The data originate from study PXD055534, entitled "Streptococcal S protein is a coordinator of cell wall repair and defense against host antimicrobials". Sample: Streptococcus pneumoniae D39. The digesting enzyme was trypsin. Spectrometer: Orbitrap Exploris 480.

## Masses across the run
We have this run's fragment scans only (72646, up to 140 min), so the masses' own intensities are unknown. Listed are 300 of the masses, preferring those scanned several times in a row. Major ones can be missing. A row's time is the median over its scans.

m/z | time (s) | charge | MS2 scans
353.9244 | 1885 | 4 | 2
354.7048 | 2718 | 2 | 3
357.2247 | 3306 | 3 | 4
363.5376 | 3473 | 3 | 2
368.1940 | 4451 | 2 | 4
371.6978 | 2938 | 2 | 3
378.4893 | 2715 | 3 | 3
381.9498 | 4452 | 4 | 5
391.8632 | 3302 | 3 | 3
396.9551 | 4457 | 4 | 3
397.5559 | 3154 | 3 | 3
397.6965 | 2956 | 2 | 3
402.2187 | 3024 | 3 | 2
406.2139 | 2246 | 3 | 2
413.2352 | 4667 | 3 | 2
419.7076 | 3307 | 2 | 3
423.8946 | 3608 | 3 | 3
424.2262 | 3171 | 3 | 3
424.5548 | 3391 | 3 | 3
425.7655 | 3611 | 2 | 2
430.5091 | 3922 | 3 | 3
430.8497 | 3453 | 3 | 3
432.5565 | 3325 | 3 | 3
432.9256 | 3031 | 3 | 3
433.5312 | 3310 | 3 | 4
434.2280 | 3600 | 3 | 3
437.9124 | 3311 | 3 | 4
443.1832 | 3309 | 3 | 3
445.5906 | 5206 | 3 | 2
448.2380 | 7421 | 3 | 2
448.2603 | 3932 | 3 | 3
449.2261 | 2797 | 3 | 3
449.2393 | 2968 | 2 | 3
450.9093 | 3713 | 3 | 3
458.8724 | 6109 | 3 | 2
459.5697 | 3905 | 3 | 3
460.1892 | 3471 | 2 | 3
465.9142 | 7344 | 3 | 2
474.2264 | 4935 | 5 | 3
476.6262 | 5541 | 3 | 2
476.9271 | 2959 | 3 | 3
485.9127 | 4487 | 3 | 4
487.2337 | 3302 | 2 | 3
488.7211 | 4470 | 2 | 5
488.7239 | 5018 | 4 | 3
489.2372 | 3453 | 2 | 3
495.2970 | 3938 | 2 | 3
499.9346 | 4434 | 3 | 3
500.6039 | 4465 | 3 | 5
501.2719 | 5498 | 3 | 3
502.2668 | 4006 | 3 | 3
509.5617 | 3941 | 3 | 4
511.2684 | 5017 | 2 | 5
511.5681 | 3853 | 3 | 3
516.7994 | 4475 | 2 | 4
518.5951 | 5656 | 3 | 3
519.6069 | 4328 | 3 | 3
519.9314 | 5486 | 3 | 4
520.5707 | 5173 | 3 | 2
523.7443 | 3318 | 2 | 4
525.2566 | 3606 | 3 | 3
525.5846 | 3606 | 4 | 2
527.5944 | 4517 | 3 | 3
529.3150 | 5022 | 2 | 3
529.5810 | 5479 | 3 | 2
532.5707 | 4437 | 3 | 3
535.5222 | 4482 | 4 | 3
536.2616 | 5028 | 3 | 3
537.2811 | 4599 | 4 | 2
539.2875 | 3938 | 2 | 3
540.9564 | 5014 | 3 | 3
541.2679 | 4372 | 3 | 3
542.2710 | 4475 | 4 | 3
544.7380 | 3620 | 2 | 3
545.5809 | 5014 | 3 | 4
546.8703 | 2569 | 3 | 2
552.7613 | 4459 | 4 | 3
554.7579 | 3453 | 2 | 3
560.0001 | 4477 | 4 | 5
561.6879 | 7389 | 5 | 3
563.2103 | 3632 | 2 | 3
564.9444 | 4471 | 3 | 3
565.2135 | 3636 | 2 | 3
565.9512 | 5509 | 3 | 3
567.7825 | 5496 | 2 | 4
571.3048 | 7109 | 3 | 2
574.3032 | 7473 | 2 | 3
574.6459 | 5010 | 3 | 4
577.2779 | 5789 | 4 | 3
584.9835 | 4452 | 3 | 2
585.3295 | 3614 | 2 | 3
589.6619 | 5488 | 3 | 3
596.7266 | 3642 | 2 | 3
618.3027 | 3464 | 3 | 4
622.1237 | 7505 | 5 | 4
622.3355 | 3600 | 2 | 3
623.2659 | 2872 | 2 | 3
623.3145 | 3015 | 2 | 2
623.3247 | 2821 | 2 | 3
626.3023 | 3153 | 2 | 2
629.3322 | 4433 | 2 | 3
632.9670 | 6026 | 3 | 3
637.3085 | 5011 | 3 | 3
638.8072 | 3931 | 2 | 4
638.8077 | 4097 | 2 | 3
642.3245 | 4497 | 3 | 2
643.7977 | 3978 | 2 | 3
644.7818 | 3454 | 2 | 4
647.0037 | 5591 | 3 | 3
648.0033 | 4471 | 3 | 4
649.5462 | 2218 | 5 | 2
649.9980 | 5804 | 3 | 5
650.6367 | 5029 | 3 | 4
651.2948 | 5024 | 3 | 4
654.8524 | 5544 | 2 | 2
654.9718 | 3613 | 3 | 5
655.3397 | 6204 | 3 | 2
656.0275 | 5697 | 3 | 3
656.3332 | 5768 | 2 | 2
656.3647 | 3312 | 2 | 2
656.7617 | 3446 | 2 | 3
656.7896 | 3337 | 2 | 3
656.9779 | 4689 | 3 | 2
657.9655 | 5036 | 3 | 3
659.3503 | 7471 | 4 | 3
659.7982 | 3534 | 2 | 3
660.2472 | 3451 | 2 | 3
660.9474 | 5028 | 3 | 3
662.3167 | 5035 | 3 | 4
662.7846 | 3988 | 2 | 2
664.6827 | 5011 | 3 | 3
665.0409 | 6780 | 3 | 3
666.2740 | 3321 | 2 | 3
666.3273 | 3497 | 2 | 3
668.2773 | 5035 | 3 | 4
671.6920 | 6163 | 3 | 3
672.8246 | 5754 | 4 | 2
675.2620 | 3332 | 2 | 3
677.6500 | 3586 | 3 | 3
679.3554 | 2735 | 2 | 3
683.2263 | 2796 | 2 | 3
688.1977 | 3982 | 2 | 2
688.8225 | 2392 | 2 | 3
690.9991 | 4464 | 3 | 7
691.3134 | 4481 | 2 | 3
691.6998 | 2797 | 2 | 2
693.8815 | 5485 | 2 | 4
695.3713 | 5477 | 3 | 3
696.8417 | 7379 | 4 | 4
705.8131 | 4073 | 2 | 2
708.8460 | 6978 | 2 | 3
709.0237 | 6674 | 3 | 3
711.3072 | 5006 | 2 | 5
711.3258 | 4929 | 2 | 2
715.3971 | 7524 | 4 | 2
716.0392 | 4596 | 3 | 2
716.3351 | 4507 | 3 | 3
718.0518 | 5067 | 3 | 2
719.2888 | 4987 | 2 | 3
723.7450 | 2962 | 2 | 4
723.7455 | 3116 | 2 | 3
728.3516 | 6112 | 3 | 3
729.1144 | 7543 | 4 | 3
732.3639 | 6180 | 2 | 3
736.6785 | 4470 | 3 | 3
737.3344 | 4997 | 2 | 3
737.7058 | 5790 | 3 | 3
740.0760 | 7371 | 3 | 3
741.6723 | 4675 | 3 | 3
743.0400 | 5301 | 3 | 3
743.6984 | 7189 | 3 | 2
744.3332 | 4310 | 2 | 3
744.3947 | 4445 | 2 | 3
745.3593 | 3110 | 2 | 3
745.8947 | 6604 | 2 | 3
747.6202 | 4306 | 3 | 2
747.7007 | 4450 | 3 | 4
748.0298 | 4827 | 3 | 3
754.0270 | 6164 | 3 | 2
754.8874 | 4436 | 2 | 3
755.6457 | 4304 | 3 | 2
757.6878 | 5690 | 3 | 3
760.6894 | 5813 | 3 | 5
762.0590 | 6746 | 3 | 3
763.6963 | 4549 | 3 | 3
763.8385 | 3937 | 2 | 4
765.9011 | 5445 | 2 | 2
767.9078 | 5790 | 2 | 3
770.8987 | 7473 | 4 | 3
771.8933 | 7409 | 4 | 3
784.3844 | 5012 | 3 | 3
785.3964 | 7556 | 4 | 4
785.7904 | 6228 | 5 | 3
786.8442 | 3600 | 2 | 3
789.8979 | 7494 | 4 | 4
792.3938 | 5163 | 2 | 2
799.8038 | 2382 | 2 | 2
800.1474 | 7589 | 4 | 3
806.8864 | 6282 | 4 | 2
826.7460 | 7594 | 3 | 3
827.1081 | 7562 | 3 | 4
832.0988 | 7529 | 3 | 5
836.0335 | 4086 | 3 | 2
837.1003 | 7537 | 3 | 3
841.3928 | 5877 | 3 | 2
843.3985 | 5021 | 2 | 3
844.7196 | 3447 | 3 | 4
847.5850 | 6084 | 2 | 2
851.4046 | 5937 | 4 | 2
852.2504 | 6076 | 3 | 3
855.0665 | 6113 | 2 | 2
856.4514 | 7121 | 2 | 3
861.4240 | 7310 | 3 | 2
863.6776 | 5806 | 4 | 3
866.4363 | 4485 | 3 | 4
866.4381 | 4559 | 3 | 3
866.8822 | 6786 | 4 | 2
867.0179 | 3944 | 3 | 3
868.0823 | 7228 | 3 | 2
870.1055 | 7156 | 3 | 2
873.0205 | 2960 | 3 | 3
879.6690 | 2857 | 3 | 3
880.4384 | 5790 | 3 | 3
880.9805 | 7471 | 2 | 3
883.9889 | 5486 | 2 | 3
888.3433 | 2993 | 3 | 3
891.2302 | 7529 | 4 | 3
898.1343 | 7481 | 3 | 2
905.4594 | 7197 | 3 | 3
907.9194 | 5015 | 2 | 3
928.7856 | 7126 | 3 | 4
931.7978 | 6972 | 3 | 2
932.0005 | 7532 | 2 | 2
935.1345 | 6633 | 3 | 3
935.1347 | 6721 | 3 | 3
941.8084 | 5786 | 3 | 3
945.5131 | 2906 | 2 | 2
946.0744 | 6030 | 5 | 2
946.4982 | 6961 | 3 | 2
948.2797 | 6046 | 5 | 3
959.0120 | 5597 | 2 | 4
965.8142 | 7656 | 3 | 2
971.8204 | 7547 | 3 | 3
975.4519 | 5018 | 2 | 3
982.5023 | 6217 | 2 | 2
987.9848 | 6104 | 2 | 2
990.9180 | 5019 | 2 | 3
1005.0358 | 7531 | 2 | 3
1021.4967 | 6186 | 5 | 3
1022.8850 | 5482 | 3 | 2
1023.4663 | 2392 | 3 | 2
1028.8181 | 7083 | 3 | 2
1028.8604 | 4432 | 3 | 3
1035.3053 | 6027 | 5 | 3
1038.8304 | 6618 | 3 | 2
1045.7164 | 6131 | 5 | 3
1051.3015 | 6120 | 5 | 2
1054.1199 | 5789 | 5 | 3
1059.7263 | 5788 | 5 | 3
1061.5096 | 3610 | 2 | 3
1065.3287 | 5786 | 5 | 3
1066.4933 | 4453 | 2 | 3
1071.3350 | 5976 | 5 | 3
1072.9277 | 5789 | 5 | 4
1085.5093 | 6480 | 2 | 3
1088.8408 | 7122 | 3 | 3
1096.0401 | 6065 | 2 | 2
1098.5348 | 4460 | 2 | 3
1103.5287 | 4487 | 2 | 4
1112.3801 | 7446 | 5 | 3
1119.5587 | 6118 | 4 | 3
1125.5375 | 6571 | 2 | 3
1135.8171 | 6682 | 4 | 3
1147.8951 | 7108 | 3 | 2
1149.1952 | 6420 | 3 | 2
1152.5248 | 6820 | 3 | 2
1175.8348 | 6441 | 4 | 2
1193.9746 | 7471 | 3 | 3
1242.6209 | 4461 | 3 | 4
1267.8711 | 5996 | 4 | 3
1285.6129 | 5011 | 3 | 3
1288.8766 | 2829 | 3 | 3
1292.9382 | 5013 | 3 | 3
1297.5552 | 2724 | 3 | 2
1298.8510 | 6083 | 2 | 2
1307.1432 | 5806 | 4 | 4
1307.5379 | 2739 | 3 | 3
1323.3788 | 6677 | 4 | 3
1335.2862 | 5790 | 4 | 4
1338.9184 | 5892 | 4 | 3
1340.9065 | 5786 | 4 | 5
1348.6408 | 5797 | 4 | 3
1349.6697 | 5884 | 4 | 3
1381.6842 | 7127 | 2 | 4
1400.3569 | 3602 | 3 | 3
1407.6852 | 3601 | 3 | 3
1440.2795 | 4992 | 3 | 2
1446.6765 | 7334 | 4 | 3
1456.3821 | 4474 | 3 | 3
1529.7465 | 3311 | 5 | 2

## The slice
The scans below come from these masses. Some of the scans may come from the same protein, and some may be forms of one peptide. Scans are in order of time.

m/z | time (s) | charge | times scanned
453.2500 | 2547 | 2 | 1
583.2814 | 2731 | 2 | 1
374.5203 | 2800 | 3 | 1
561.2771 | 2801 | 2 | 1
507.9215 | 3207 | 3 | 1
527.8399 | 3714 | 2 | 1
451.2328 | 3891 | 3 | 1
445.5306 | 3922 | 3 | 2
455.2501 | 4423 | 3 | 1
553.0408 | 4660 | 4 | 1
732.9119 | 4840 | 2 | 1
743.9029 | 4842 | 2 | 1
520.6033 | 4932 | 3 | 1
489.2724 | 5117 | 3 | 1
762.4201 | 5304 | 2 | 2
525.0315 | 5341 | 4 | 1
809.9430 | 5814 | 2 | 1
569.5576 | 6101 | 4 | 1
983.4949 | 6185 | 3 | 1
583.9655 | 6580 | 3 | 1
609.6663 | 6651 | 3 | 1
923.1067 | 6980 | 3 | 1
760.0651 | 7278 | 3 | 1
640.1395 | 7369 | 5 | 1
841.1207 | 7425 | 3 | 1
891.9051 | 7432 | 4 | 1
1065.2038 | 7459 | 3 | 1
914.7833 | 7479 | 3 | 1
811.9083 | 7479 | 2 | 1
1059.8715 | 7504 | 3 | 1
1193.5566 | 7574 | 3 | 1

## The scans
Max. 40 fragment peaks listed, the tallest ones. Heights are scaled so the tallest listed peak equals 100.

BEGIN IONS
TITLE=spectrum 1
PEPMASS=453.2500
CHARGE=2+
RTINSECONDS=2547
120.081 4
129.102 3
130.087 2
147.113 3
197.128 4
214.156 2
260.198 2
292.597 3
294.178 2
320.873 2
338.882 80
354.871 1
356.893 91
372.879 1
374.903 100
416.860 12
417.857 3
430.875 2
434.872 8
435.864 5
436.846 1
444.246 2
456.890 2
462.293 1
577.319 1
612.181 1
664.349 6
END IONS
Peak annotations:
147.113	y1
260.198	y2
462.293	y4
577.319	y5
664.349	y6
129.102	y1-H2O
130.087	y1-NH3
214.156	a2
444.246	precursor-H2O++
Proposed peptide: QISDTTLK (0.90)

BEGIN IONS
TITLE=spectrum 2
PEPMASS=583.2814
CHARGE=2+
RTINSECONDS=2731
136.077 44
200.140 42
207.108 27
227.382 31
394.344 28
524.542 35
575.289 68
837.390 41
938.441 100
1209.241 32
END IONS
Peak annotations:
575.289	y5
837.390	y7
938.441	y8
200.140	a2
Proposed peptide: QVTFDSANQR (0.90)

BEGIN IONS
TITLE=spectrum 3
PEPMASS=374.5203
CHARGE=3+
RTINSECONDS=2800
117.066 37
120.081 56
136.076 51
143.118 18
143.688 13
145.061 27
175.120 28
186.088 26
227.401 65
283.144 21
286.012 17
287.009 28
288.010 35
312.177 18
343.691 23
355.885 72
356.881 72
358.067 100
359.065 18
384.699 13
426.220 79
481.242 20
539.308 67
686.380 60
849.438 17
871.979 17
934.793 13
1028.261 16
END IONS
Peak annotations:
175.120	y1
312.177	y2
426.220	y3
539.308	y4
686.380	y5
343.691	y5++
849.438	y6
145.061	b2
117.066	a2
186.088	int. GQ
120.081	immonium F
136.076	immonium Y
Proposed peptide: SGQYFINHR (0.99)

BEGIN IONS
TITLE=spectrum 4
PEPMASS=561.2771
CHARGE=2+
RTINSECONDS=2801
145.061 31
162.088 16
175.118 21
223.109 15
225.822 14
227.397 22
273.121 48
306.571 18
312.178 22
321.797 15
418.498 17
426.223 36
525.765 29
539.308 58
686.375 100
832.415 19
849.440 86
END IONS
The same neutral mass as scan 3, at another charge and at about the same time. Recurring here: scan 3's b2, y1, y2, y3, y4, y5 and y6.
Peak annotations:
175.118	y1
312.178	y2
426.223	y3
539.308	y4
686.375	y5
849.440	y6
145.061	b2
273.121	b3
832.415	y6-NH3
Proposed peptide: SGQYFINHR (0.99)

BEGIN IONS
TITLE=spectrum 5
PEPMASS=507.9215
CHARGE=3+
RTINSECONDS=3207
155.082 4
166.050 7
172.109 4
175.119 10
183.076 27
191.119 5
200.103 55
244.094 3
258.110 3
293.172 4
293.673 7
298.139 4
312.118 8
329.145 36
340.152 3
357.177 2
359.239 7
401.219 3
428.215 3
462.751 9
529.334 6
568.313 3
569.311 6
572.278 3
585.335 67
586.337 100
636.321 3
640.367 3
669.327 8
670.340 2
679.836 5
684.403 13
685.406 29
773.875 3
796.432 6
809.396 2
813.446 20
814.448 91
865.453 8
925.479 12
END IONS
Peak annotations:
175.119	y1
572.278	y5
669.327	y6
865.453	y8
191.119	a2
Proposed peptide: AFYM[Oxidation]KPVPGNPER (0.90)

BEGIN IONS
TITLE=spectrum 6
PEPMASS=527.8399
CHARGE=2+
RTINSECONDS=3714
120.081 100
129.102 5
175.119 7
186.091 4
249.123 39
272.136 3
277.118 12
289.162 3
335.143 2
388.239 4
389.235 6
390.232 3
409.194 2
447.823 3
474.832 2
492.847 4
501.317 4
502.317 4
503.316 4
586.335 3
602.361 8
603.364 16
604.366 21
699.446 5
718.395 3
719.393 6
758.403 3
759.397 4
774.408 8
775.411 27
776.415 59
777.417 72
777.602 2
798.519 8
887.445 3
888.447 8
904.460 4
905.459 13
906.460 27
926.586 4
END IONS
Peak annotations:
175.119	y1
699.446	y6
798.519	y7
926.586	y8
Proposed peptide: KQVAVLQIR (0.90)

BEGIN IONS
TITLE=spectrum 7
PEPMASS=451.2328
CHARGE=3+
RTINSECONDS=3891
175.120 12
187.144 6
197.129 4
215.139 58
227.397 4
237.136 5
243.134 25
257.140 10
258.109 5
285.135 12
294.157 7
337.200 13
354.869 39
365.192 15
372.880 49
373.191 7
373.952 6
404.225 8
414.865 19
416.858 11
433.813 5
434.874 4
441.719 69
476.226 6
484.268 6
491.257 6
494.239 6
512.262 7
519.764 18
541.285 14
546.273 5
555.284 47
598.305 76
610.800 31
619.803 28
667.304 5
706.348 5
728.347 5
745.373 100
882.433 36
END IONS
Peak annotations:
175.120	y1
404.225	y3
541.285	y4
598.305	y5
745.373	y6
373.191	y6++
882.433	y7
441.719	y7++
491.257	y8++
519.764	y9++
555.284	y10++
619.803	y11++
243.134	b2
728.347	y6-NH3
546.273	y10-H2O++
610.800	y11-H2O++
215.139	a2
237.136	int. VH
257.140	int. HF-CO
258.109	int. EAG
285.135	int. HF
294.157	int. GVH
365.192	int. AGVH
Proposed peptide: LEAGVHFGHQTR (0.99)

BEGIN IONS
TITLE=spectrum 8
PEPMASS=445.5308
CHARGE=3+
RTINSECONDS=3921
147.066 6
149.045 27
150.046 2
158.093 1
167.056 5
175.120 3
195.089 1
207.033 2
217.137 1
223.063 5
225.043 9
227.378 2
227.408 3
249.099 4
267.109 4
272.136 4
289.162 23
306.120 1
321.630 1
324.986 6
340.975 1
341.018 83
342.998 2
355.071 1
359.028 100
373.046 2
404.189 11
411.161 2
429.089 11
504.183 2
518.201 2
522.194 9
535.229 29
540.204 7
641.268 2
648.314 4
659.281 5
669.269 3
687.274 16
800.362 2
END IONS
Peak annotations:
175.120	y1
289.162	y2
404.189	y3
535.229	y4
648.314	y5
267.109	b2
540.204	b5
687.274	b6
800.362	b7
158.093	y1-NH3
272.136	y2-NH3
518.201	y4-NH3
249.099	b2-H2O
306.120	b3-H2O
522.194	b5-H2O
669.269	b6-H2O
659.281	a6
411.161	int. HGTD
Proposed peptide: EHGTDFLMDNR (0.99)

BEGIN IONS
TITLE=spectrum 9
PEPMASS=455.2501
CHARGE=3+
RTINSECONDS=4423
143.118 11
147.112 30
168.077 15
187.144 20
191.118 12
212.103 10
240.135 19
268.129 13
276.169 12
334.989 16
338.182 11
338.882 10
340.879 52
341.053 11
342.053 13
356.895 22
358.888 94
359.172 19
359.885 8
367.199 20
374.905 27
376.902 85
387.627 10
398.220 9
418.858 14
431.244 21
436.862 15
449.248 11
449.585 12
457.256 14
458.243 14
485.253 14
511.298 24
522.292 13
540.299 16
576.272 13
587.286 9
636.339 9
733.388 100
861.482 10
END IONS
Peak annotations:
147.112	y1
522.292	y4
636.339	y5
733.388	y6
367.199	y6++
861.482	y7
431.244	y7++
540.299	y9++
168.077	b2-H2O
268.129	b3-NH3
338.182	b4-H2O
485.253	b5-H2O
449.248	precursor-H2O+++
359.172	int. PNF
458.243	int. PNFV
587.286	int. PNFVE
449.585	precursor-H2O+++ 13C
Proposed peptide: QGVAFKPNFVEK (0.99)

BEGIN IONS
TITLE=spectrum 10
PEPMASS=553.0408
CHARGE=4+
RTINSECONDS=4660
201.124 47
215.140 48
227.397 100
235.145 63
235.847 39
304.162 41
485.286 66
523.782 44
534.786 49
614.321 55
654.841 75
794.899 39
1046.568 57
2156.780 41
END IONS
Peak annotations:
304.162	y2
1046.568	y9
523.782	y9++
654.841	y11++
485.286	b4
614.321	b5
201.124	int. LS
Proposed peptide: RLSQETSVYVTGIVKEDER (0.90)

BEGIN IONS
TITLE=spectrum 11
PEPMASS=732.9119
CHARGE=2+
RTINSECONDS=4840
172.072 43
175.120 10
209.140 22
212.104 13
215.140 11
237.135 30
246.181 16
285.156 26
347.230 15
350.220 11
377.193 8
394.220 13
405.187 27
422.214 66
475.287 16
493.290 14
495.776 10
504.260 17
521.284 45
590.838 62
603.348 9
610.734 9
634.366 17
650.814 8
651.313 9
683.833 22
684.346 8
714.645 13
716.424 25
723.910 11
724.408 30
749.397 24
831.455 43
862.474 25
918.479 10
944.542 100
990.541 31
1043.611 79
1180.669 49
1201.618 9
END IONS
Peak annotations:
246.181	y2
347.230	y3
475.287	y4
603.348	y5
716.424	y6
831.455	y7
944.542	y8
1043.611	y9
1180.669	y10
590.838	y10++
172.072	b2
285.156	b3
422.214	b4
521.284	b5
634.366	b6
749.397	b7
862.474	b8
990.541	b9
495.776	b9++
405.187	b4-NH3
504.260	b5-NH3
394.220	a4
493.290	a5
723.910	precursor-H2O++
209.140	int. HV-CO
237.135	int. HV
350.220	int. IHV
Proposed peptide: NGIHVIDLQQTVK (0.99)

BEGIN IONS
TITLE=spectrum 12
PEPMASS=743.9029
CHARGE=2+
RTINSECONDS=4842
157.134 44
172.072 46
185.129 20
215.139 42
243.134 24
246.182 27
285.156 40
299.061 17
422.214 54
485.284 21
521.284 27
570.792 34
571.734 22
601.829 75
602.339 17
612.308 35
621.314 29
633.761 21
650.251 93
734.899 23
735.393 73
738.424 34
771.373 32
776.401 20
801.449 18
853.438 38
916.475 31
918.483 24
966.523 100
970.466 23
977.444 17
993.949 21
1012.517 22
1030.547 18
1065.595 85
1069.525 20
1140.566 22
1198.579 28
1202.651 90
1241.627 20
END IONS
Relative to scan 11, this peptide measures about 21.98 Da heavier. Shared peaks include scan 11's b2, b3, b4, b5 and y2. Shifted by that mass: scan 11's b7 to 771.373, b9 to 1012.517, y7 to 853.438, y8 to 966.523, y9 to 1065.595.
Peak annotations:
246.182	y2
853.438	y7
966.523	y8
1065.595	y9
1202.651	y10
601.829	y10++
172.072	b2
285.156	b3
422.214	b4
521.284	b5
771.373	b7
1012.517	b9
1140.566	b10
570.792	b10++
1241.627	b11
621.314	b11++
612.308	b11-H2O++
734.899	precursor-H2O++
735.393	precursor-NH3++
Proposed peptide: NGIHVIDLQQTVK with a sodium ion in place of a proton (+21.982 Da); the site is not settled (0.90)

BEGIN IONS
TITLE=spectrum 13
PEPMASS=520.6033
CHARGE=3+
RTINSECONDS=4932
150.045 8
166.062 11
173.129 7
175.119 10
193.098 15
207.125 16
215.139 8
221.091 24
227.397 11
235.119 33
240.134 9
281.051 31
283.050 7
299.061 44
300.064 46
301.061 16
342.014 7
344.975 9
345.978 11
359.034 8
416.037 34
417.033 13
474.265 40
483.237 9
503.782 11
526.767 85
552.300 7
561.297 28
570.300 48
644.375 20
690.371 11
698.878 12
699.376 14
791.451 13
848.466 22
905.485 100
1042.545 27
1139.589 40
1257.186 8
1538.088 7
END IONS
Peak annotations:
175.119	y1
474.265	y4
644.375	y6
791.451	y7
848.466	y8
905.485	y9
1042.545	y10
1139.589	y11
570.300	y11++
698.878	y14++
221.091	b2
561.297	y11-H2O++
193.098	a2
207.125	int. PH-CO
235.119	int. PH
699.376	y14++ 13C
Proposed peptide: YGTVPHGGFGIGIER (0.99)

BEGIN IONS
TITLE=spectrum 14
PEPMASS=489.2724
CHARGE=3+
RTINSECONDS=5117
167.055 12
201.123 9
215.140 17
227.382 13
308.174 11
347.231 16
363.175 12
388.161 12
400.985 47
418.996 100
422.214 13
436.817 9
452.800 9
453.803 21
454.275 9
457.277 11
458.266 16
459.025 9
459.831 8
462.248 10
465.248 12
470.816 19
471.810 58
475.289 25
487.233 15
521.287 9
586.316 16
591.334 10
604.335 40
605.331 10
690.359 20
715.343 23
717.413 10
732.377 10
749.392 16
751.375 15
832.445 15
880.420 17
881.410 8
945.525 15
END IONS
Compared with scan 11, the neutral mass is about 0.99 Da heavier. Recurring here: scan 11's b4, b5, b7, y3 and y4. Shifted by that mass, divided by the ion's charge: that scan's y5 to 604.335, y6 to 717.413, y7 to 832.445, y8 to 945.525, y10++ to 591.334.
Peak annotations:
347.231	y3
475.289	y4
604.335	y5
717.413	y6
832.445	y7
945.525	y8
591.334	y10++
422.214	b4
521.287	b5
749.392	b7
457.277	y4-H2O
458.266	y4-NH3
586.316	y5-H2O
732.377	b7-NH3
308.174	int. GIH
465.248	int. HVID
Proposed peptide: NGIHVIDLQ[Deamidated]QTVK (0.99)

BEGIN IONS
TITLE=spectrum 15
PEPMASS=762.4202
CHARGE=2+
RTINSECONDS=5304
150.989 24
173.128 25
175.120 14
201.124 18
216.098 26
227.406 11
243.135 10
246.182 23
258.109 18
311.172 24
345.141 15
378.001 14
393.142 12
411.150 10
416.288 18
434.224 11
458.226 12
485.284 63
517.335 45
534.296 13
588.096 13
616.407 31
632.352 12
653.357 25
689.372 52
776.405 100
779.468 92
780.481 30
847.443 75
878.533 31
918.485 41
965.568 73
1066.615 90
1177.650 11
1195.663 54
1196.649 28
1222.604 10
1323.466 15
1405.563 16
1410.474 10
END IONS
Peak annotations:
246.182	y2
416.288	y4
517.335	y5
616.407	y6
779.468	y7
878.533	y8
965.568	y9
1066.615	y10
1195.663	y11
201.124	b2
458.226	b4
1177.650	y11-H2O
653.357	y12-H2O++
311.172	b3-H2O
173.128	a2
216.098	int. SQ
258.109	int. QE
345.141	int. SQE
Proposed peptide: LSQETSVYVTGIVK (0.99)

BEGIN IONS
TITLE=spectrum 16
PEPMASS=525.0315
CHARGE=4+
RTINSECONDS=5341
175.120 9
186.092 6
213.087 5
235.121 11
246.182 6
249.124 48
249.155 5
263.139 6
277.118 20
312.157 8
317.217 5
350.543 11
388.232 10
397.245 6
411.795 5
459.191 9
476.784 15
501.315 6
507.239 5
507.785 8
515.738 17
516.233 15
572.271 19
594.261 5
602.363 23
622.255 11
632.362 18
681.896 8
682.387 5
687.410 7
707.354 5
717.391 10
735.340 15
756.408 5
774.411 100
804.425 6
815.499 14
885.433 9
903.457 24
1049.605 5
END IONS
Peak annotations:
246.182	y2
317.217	y3
687.410	y6
815.499	y7
476.784	y8++
1049.605	y9
350.543	y9+++
632.362	y11++
681.896	y12++
572.271	b5
735.340	b6
312.157	int. PDV
459.191	int. PDVM[Oxidation]
622.255	int. PDVM[Oxidation]Y
Proposed peptide: IPDVM[Oxidation]YVVDPHKEQIAVK (0.99)
Further peaks fit a co-eluting peptide: FEGDTLVNR (2+, m/z 525.76): y1 175.120, b2 277.118, y3 388.232, y4 501.315, y5 602.363, y6 717.391, y7 774.411, y8 903.457

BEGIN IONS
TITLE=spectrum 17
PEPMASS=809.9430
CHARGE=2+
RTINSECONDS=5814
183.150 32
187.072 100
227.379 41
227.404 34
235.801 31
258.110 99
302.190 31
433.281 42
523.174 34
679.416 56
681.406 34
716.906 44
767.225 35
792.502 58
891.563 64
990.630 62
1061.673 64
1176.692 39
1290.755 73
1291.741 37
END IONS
Peak annotations:
433.281	y4
679.416	y6
792.502	y7
891.563	y8
990.630	y9
1061.673	y10
1176.692	y11
1290.755	y12
681.406	y13++
716.906	y14++
187.072	b2
258.110	b3
Proposed peptide: DAAANDAVVLFVGTKK (0.99)

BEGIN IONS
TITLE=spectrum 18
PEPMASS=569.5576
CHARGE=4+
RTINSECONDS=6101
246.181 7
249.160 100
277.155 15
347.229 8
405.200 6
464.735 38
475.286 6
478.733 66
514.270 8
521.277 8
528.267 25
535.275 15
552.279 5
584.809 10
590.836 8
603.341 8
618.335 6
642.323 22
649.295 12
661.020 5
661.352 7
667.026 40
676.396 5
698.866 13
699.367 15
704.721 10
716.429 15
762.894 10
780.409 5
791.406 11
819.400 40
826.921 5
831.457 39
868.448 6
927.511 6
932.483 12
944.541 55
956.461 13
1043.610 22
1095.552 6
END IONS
Relative to scan 11, the neutral mass is about 810.39 Da heavier. The peaks in common include scan 11's y3, y4, y5, y6, y7, y8, y9 and y10++. Moved by the same mass: scan 11's b3 to 1095.552 (b9 here).
Peak annotations:
246.181	y2
347.229	y3
475.286	y4
603.341	y5
716.429	y6
831.457	y7
944.541	y8
1043.610	y9
590.836	y10++
667.026	y17+++
704.721	y18+++
277.155	b2
1095.552	b9
927.511	y8-NH3
249.160	a2
Proposed peptide: YIFTERN[Deamidated]GIHVIDLQQTVK (0.90)

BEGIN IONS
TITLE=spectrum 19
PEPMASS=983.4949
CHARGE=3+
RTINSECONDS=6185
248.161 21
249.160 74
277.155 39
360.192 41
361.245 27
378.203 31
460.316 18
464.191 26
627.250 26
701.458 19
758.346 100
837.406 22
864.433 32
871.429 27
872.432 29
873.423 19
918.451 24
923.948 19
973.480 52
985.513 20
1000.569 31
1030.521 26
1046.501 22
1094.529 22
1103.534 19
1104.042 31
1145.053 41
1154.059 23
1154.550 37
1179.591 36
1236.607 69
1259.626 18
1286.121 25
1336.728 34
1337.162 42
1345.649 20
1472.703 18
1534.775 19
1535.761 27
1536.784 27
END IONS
Peak annotations:
248.161	y2
361.245	y3
460.316	y4
701.458	y6
1000.569	y9
923.948	y16++
973.480	y17++
1179.591	y21++
1236.607	y22++
277.155	b2
378.203	b3
360.192	b3-H2O
872.432	b8-H2O
985.513	b9-H2O
249.160	a2
Proposed peptide: IYTVNGNQIVVDDMDRDPSDQIVLTK (0.90)

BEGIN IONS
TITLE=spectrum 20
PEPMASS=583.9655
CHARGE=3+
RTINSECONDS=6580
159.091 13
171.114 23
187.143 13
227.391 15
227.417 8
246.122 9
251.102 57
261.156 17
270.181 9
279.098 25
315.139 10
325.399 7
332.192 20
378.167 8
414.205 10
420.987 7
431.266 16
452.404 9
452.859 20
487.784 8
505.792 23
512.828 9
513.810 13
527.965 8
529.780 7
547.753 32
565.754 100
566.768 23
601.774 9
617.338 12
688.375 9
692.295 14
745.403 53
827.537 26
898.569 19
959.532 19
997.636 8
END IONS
Peak annotations:
261.156	y2
332.192	y3
431.266	y4
617.338	y5
688.375	y6
745.403	y7
959.532	y9
279.098	b2
378.167	b3
692.295	b6
251.102	a2
159.091	immonium W
Proposed peptide: DYVGQEVTIGAWVANK (0.99)

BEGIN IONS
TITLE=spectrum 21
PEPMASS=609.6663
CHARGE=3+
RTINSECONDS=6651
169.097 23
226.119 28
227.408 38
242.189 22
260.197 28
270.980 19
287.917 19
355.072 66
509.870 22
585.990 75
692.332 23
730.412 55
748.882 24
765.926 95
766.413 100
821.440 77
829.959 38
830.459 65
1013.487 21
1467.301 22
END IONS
Peak annotations:
260.197	y2
730.412	y12++
765.926	y13++
829.959	y14++
585.990	y15+++
169.097	b2
242.189	y2-H2O
821.440	y14-NH3++
830.459	y14++ 13C
Proposed peptide: APQALETLERDTELLK (0.90)

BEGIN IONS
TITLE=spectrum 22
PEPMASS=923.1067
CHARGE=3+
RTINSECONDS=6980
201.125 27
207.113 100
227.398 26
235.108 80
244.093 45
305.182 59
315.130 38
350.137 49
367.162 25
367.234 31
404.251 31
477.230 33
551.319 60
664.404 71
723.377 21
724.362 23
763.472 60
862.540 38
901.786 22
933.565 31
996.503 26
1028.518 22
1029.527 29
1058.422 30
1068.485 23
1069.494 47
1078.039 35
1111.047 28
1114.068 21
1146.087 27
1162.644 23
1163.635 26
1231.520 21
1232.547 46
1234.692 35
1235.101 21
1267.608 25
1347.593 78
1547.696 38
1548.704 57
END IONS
Peak annotations:
305.182	y3
404.251	y4
551.319	y5
664.404	y6
763.472	y7
862.540	y8
1162.644	y11
1028.518	y19++
235.108	b2
350.137	b3
207.113	a2
244.093	int. DQ
315.130	int. ADQ
Proposed peptide: YADQAYDFM[Oxidation]RDAAANDAVVLFVGTK (0.90)

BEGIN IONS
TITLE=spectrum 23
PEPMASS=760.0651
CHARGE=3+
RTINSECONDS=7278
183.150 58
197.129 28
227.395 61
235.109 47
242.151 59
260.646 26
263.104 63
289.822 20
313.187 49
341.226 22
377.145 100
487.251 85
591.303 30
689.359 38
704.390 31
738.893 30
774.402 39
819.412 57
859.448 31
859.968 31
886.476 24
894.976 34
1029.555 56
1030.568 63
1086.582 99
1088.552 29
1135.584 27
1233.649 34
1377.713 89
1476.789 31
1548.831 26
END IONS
Peak annotations:
591.303	y5
704.390	y6
819.412	y7
1029.555	y9
1086.582	y10
1233.649	y11
1377.713	y13
689.359	y13++
1476.789	y14
738.893	y14++
774.402	y15++
859.448	y17++
894.976	y18++
263.104	b2
377.145	b3
886.476	y18-NH3++
235.109	a2
242.151	int. LAG
313.187	int. AGLA
Proposed peptide: FDNLAGLAVGSFGPIDIDKNSK (0.99)

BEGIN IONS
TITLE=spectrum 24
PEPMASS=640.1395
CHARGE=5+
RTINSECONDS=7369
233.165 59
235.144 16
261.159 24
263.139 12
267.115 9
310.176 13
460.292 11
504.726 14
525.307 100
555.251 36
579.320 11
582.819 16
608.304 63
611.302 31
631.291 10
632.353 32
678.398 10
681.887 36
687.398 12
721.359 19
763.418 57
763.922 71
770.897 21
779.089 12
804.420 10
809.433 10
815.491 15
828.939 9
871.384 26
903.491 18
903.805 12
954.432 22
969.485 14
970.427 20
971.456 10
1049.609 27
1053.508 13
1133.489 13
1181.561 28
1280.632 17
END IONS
Relative to scan 16, this peptide measures about 1099.56 Da heavier. The peaks in common include scan 16's y6, y7, y9, y11++ and y12++.
Peak annotations:
687.398	y6
815.491	y7
1049.609	y9
525.307	y9++
582.819	y10++
632.353	y11++
681.887	y12++
763.418	y13++
828.939	y14++
261.159	b2
721.359	b13++
770.897	b14++
233.165	a2
235.144	int. YV-CO
263.139	int. YV
579.320	int. PRIPD
763.922	y13++ 13C
Proposed peptide: FLGGIEDMPRIPDVMYVVDPHKEQIAVK (0.90)

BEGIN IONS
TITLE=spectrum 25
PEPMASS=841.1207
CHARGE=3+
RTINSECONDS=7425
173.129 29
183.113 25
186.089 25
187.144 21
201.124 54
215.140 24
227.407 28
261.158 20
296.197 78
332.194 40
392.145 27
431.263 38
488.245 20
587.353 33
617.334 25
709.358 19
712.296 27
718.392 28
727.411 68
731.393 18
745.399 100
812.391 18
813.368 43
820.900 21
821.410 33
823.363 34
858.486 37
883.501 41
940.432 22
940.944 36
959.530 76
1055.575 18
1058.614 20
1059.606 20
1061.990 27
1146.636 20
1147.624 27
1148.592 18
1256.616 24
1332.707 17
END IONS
Peak annotations:
261.158	y2
332.194	y3
431.263	y4
617.334	y5
745.399	y7
858.486	y8
959.530	y9
1058.614	y10
201.124	b2
1146.636	b10
1332.707	b12
183.113	b2-H2O
296.197	b3-H2O
173.129	a2
186.089	int. AN
187.144	int. TI-CO
215.140	int. TI
Proposed peptide: VTIIDVKDYVGQ[Deamidated]EVTIGAWVANK picked at isotope +2 (0.85); alternatively other (0.15)

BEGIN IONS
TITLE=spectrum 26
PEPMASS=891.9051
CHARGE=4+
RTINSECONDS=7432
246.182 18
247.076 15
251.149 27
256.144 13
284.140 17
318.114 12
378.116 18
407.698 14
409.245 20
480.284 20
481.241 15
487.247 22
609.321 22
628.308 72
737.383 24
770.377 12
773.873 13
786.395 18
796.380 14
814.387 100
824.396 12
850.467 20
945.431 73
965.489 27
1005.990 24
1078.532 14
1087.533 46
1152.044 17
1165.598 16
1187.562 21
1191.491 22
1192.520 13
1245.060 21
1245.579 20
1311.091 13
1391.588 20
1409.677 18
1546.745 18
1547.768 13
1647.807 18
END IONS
Peak annotations:
246.182	y2
409.245	y3
480.284	y4
609.321	y5
737.383	y6
850.467	y7
965.489	y8
1165.598	y10
1409.677	y12
1546.745	y13
773.873	y13++
1647.807	y14
824.396	y14++
1005.990	y17++
1087.533	y18++
1152.044	y19++
1187.562	y20++
1245.060	y21++
251.149	b2
481.241	b4
628.308	b5
814.387	b6
407.698	b6++
945.431	b7
1191.491	b9
1391.588	b11
1078.532	y18-H2O++
796.380	b6-H2O
786.395	a6
247.076	int. MD
318.114	int. MDA
378.116	int. MMD
Proposed peptide: HLTEFWMMDAEYSYLTHDESLDLQEAYVK (0.99)

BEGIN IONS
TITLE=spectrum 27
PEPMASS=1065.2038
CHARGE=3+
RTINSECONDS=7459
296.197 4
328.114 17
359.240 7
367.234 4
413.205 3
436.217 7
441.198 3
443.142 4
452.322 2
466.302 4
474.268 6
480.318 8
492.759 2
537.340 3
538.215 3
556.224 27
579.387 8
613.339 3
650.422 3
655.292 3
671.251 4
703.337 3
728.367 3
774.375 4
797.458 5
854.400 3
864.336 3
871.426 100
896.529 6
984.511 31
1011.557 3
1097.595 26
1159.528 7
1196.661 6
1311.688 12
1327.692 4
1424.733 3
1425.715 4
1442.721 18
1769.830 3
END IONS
Peak annotations:
359.240	y3
474.268	y4
703.337	y6
774.375	y7
871.426	y8
436.217	y8++
984.511	y9
492.759	y9++
1097.595	y10
1196.661	y11
1311.688	y12
480.318	b5
579.387	b6
650.422	b7
797.458	b8
896.529	b9
1011.557	b10
1327.692	b13
1442.721	b14
1769.830	b17
854.400	y8-NH3
452.322	a5
296.197	int. PVV
328.114	int. DPD
367.234	int. GIPV
441.198	int. PDDI
443.142	int. DPDD
556.224	int. PDDID
613.339	int. PVVAM[Oxidation]V
655.292	int. PDDIDV
Proposed peptide: LGIPVVAM[Oxidation]VDTNTDPDDIDVIIPANDDAIR (0.99)

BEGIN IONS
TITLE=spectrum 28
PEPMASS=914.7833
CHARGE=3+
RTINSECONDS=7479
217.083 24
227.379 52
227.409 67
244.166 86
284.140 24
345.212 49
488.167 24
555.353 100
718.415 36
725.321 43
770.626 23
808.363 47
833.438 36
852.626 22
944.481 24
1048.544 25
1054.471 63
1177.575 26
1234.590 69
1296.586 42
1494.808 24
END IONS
Peak annotations:
244.166	y2
345.212	y3
555.353	y5
718.415	y6
833.438	y7
1048.544	y9
1177.575	y10
1234.590	y11
725.321	b6
1054.471	b9
1296.586	b11
944.481	y8-NH3
217.083	int. TD
Proposed peptide: FGYELDITDIEVIGESQDYPITPK (0.90)

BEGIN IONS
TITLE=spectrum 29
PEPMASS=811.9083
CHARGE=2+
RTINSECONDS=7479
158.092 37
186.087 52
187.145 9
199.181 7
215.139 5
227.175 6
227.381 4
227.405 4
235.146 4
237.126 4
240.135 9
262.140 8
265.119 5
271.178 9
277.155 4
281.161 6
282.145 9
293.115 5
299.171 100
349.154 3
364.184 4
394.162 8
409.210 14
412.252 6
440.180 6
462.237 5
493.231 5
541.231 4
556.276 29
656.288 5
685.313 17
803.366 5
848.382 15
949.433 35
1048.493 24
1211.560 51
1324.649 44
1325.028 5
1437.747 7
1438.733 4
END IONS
Peak annotations:
262.140	y2
409.210	y3
556.276	y4
685.313	y5
848.382	y6
949.433	y7
1048.493	y8
1211.560	y9
1324.649	y10
1437.747	y11
186.087	b2
299.171	b3
412.252	b4
281.161	b3-H2O
282.145	b3-NH3
158.092	a2
271.178	a3
199.181	int. II-CO
227.175	int. II
265.119	int. TY
277.155	int. IY
293.115	int. YE
364.184	int. YVT
394.162	int. TYE
440.180	int. YEF
493.231	int. VTYE
541.231	int. TYEF
Proposed peptide: NAIIYVTYEFFDK (0.99)

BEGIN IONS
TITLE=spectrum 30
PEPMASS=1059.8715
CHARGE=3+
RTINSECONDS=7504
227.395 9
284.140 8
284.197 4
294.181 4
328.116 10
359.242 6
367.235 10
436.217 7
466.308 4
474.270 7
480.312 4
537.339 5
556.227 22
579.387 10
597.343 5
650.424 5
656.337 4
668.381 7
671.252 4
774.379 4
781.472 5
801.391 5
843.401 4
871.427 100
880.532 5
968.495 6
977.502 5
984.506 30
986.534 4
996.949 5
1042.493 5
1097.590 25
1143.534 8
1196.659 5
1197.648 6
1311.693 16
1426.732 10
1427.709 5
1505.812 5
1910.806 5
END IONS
Compared with scan 27, the neutral mass is about 16.00 Da lighter. Shared peaks include scan 27's y3, y4, y7, y8, y8++, y9, y10 and y11. Shifted by that mass: scan 27's b8 to 781.472, b9 to 880.532, b13 to 1311.693, b14 to 1426.732.
Peak annotations:
359.242	y3
474.270	y4
774.379	y7
871.427	y8
436.217	y8++
984.506	y9
1097.590	y10
1196.659	y11
656.337	y12++
284.197	b3
480.312	b5
579.387	b6
650.424	b7
781.472	b8
880.532	b9
1311.693	b13
1426.732	b14
328.116	int. DPD
367.235	int. GIPV
556.227	int. PDDID
597.343	int. PVVAMV
Proposed peptide: LGIPVVAMVDTNTDPDDIDVIIPANDDAIR (0.99)

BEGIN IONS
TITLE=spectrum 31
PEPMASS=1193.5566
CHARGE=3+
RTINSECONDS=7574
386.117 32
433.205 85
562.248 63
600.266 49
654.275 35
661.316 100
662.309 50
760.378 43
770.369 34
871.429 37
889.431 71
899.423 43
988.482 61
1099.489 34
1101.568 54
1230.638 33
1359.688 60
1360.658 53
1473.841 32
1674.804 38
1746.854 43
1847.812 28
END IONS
Peak annotations:
433.205	y4
562.248	y5
661.316	y6
760.378	y7
889.431	y8
988.482	y9
1101.568	y10
1230.638	y11
1359.688	y12
1674.804	y15
600.266	b6
770.369	b8
899.423	b9
1099.489	b11
871.429	y8-H2O
654.275	b7-NH3
Proposed peptide: QGEDAVAVEAEFAASETQADSIEEIVEVVEGDNK (0.90)

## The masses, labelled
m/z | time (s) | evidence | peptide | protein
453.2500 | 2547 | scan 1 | QISDTTLK | mecA
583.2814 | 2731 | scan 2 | QVTFDSANQR | Lipoprotein, putative (A0A0H2ZMT9)
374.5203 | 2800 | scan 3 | SGQYFINHR | rpsB
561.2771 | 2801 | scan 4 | SGQYFINHR | rpsB
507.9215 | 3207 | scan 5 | AFYM[Oxidation]KPVPGNPER | asnS
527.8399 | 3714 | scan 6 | KQVAVLQIR | asnS
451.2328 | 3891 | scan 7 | LEAGVHFGHQTR | rpsB
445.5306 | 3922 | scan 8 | EHGTDFLMDNR | asnS
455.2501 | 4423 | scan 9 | QGVAFKPNFVEK | asnS
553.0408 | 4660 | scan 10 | RLSQETSVYVTGIVKEDER | asnS
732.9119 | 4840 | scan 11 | NGIHVIDLQQTVK | rpsB
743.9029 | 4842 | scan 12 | NGIHVIDLQQTVK + a sodium ion in place of a proton (+21.982 Da) (site open) | rpsB
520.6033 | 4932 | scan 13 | YGTVPHGGFGIGIER | asnS
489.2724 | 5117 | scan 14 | NGIHVIDLQ[Deamidated]QTVK | rpsB
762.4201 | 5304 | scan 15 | LSQETSVYVTGIVK | asnS
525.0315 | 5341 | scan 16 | IPDVM[Oxidation]YVVDPHKEQIAVK | rpsB
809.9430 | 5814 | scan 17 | DAAANDAVVLFVGTKK | rpsB
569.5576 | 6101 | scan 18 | YIFTERN[Deamidated]GIHVIDLQQTVK | rpsB
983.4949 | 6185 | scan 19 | IYTVNGNQIVVDDMDRDPSDQIVLTK | Lipoprotein, putative (A0A0H2ZMT9)
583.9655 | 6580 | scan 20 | DYVGQEVTIGAWVANK | asnS
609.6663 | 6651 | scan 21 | APQALETLERDTELLK | asnS
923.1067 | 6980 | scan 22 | YADQAYDFM[Oxidation]RDAAANDAVVLFVGTK | rpsB
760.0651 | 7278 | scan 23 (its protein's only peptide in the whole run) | FDNLAGLAVGSFGPIDIDKNSK | scrK (rests on one peptide)
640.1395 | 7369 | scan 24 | FLGGIEDMPRIPDVMYVVDPHKEQIAVK | rpsB
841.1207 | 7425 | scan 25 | VTIIDVKDYVGQ[Deamidated]EVTIGAWVANK picked at isotope +2 | asnS
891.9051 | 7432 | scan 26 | HLTEFWMMDAEYSYLTHDESLDLQEAYVK | asnS
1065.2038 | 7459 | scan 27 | LGIPVVAM[Oxidation]VDTNTDPDDIDVIIPANDDAIR | rpsB
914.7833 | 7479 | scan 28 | FGYELDITDIEVIGESQDYPITPK | asnS
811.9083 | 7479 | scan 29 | NAIIYVTYEFFDK | asnS
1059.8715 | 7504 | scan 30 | LGIPVVAMVDTNTDPDDIDVIIPANDDAIR | rpsB
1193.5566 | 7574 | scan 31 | QGEDAVAVEAEFAASETQADSIEEIVEVVEGDNK | rpsB

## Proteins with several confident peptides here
- Scans 2 and 19: 2 peptides of Lipoprotein, putative (SPD_0184, A0A0H2ZMT9). These scans cover residues 100-109 and 118-143 of its 143 residues.
- Scans 3, 4, 7, 11, 12, 14, 16, 17, 18, 22, 24, 27, 30 and 31: 10 peptides of Small ribosomal subunit protein uS2 (rpsB, Q04HW3). These scans cover residues 10-21, 30-74, 87-95, 147-174, 179-208 and 226-259 of its 259 residues.
- Scans 5, 6, 8, 9, 10, 13, 15, 20, 21, 25, 26, 28 and 29: 13 peptides of Asparagine--tRNA ligase (asnS, Q04JK7). These scans cover residues 5-27, 46-57, 72-90, 93-127, 135-156, 225-253, 263-278, 344-356 and 407-421 of its 447 residues.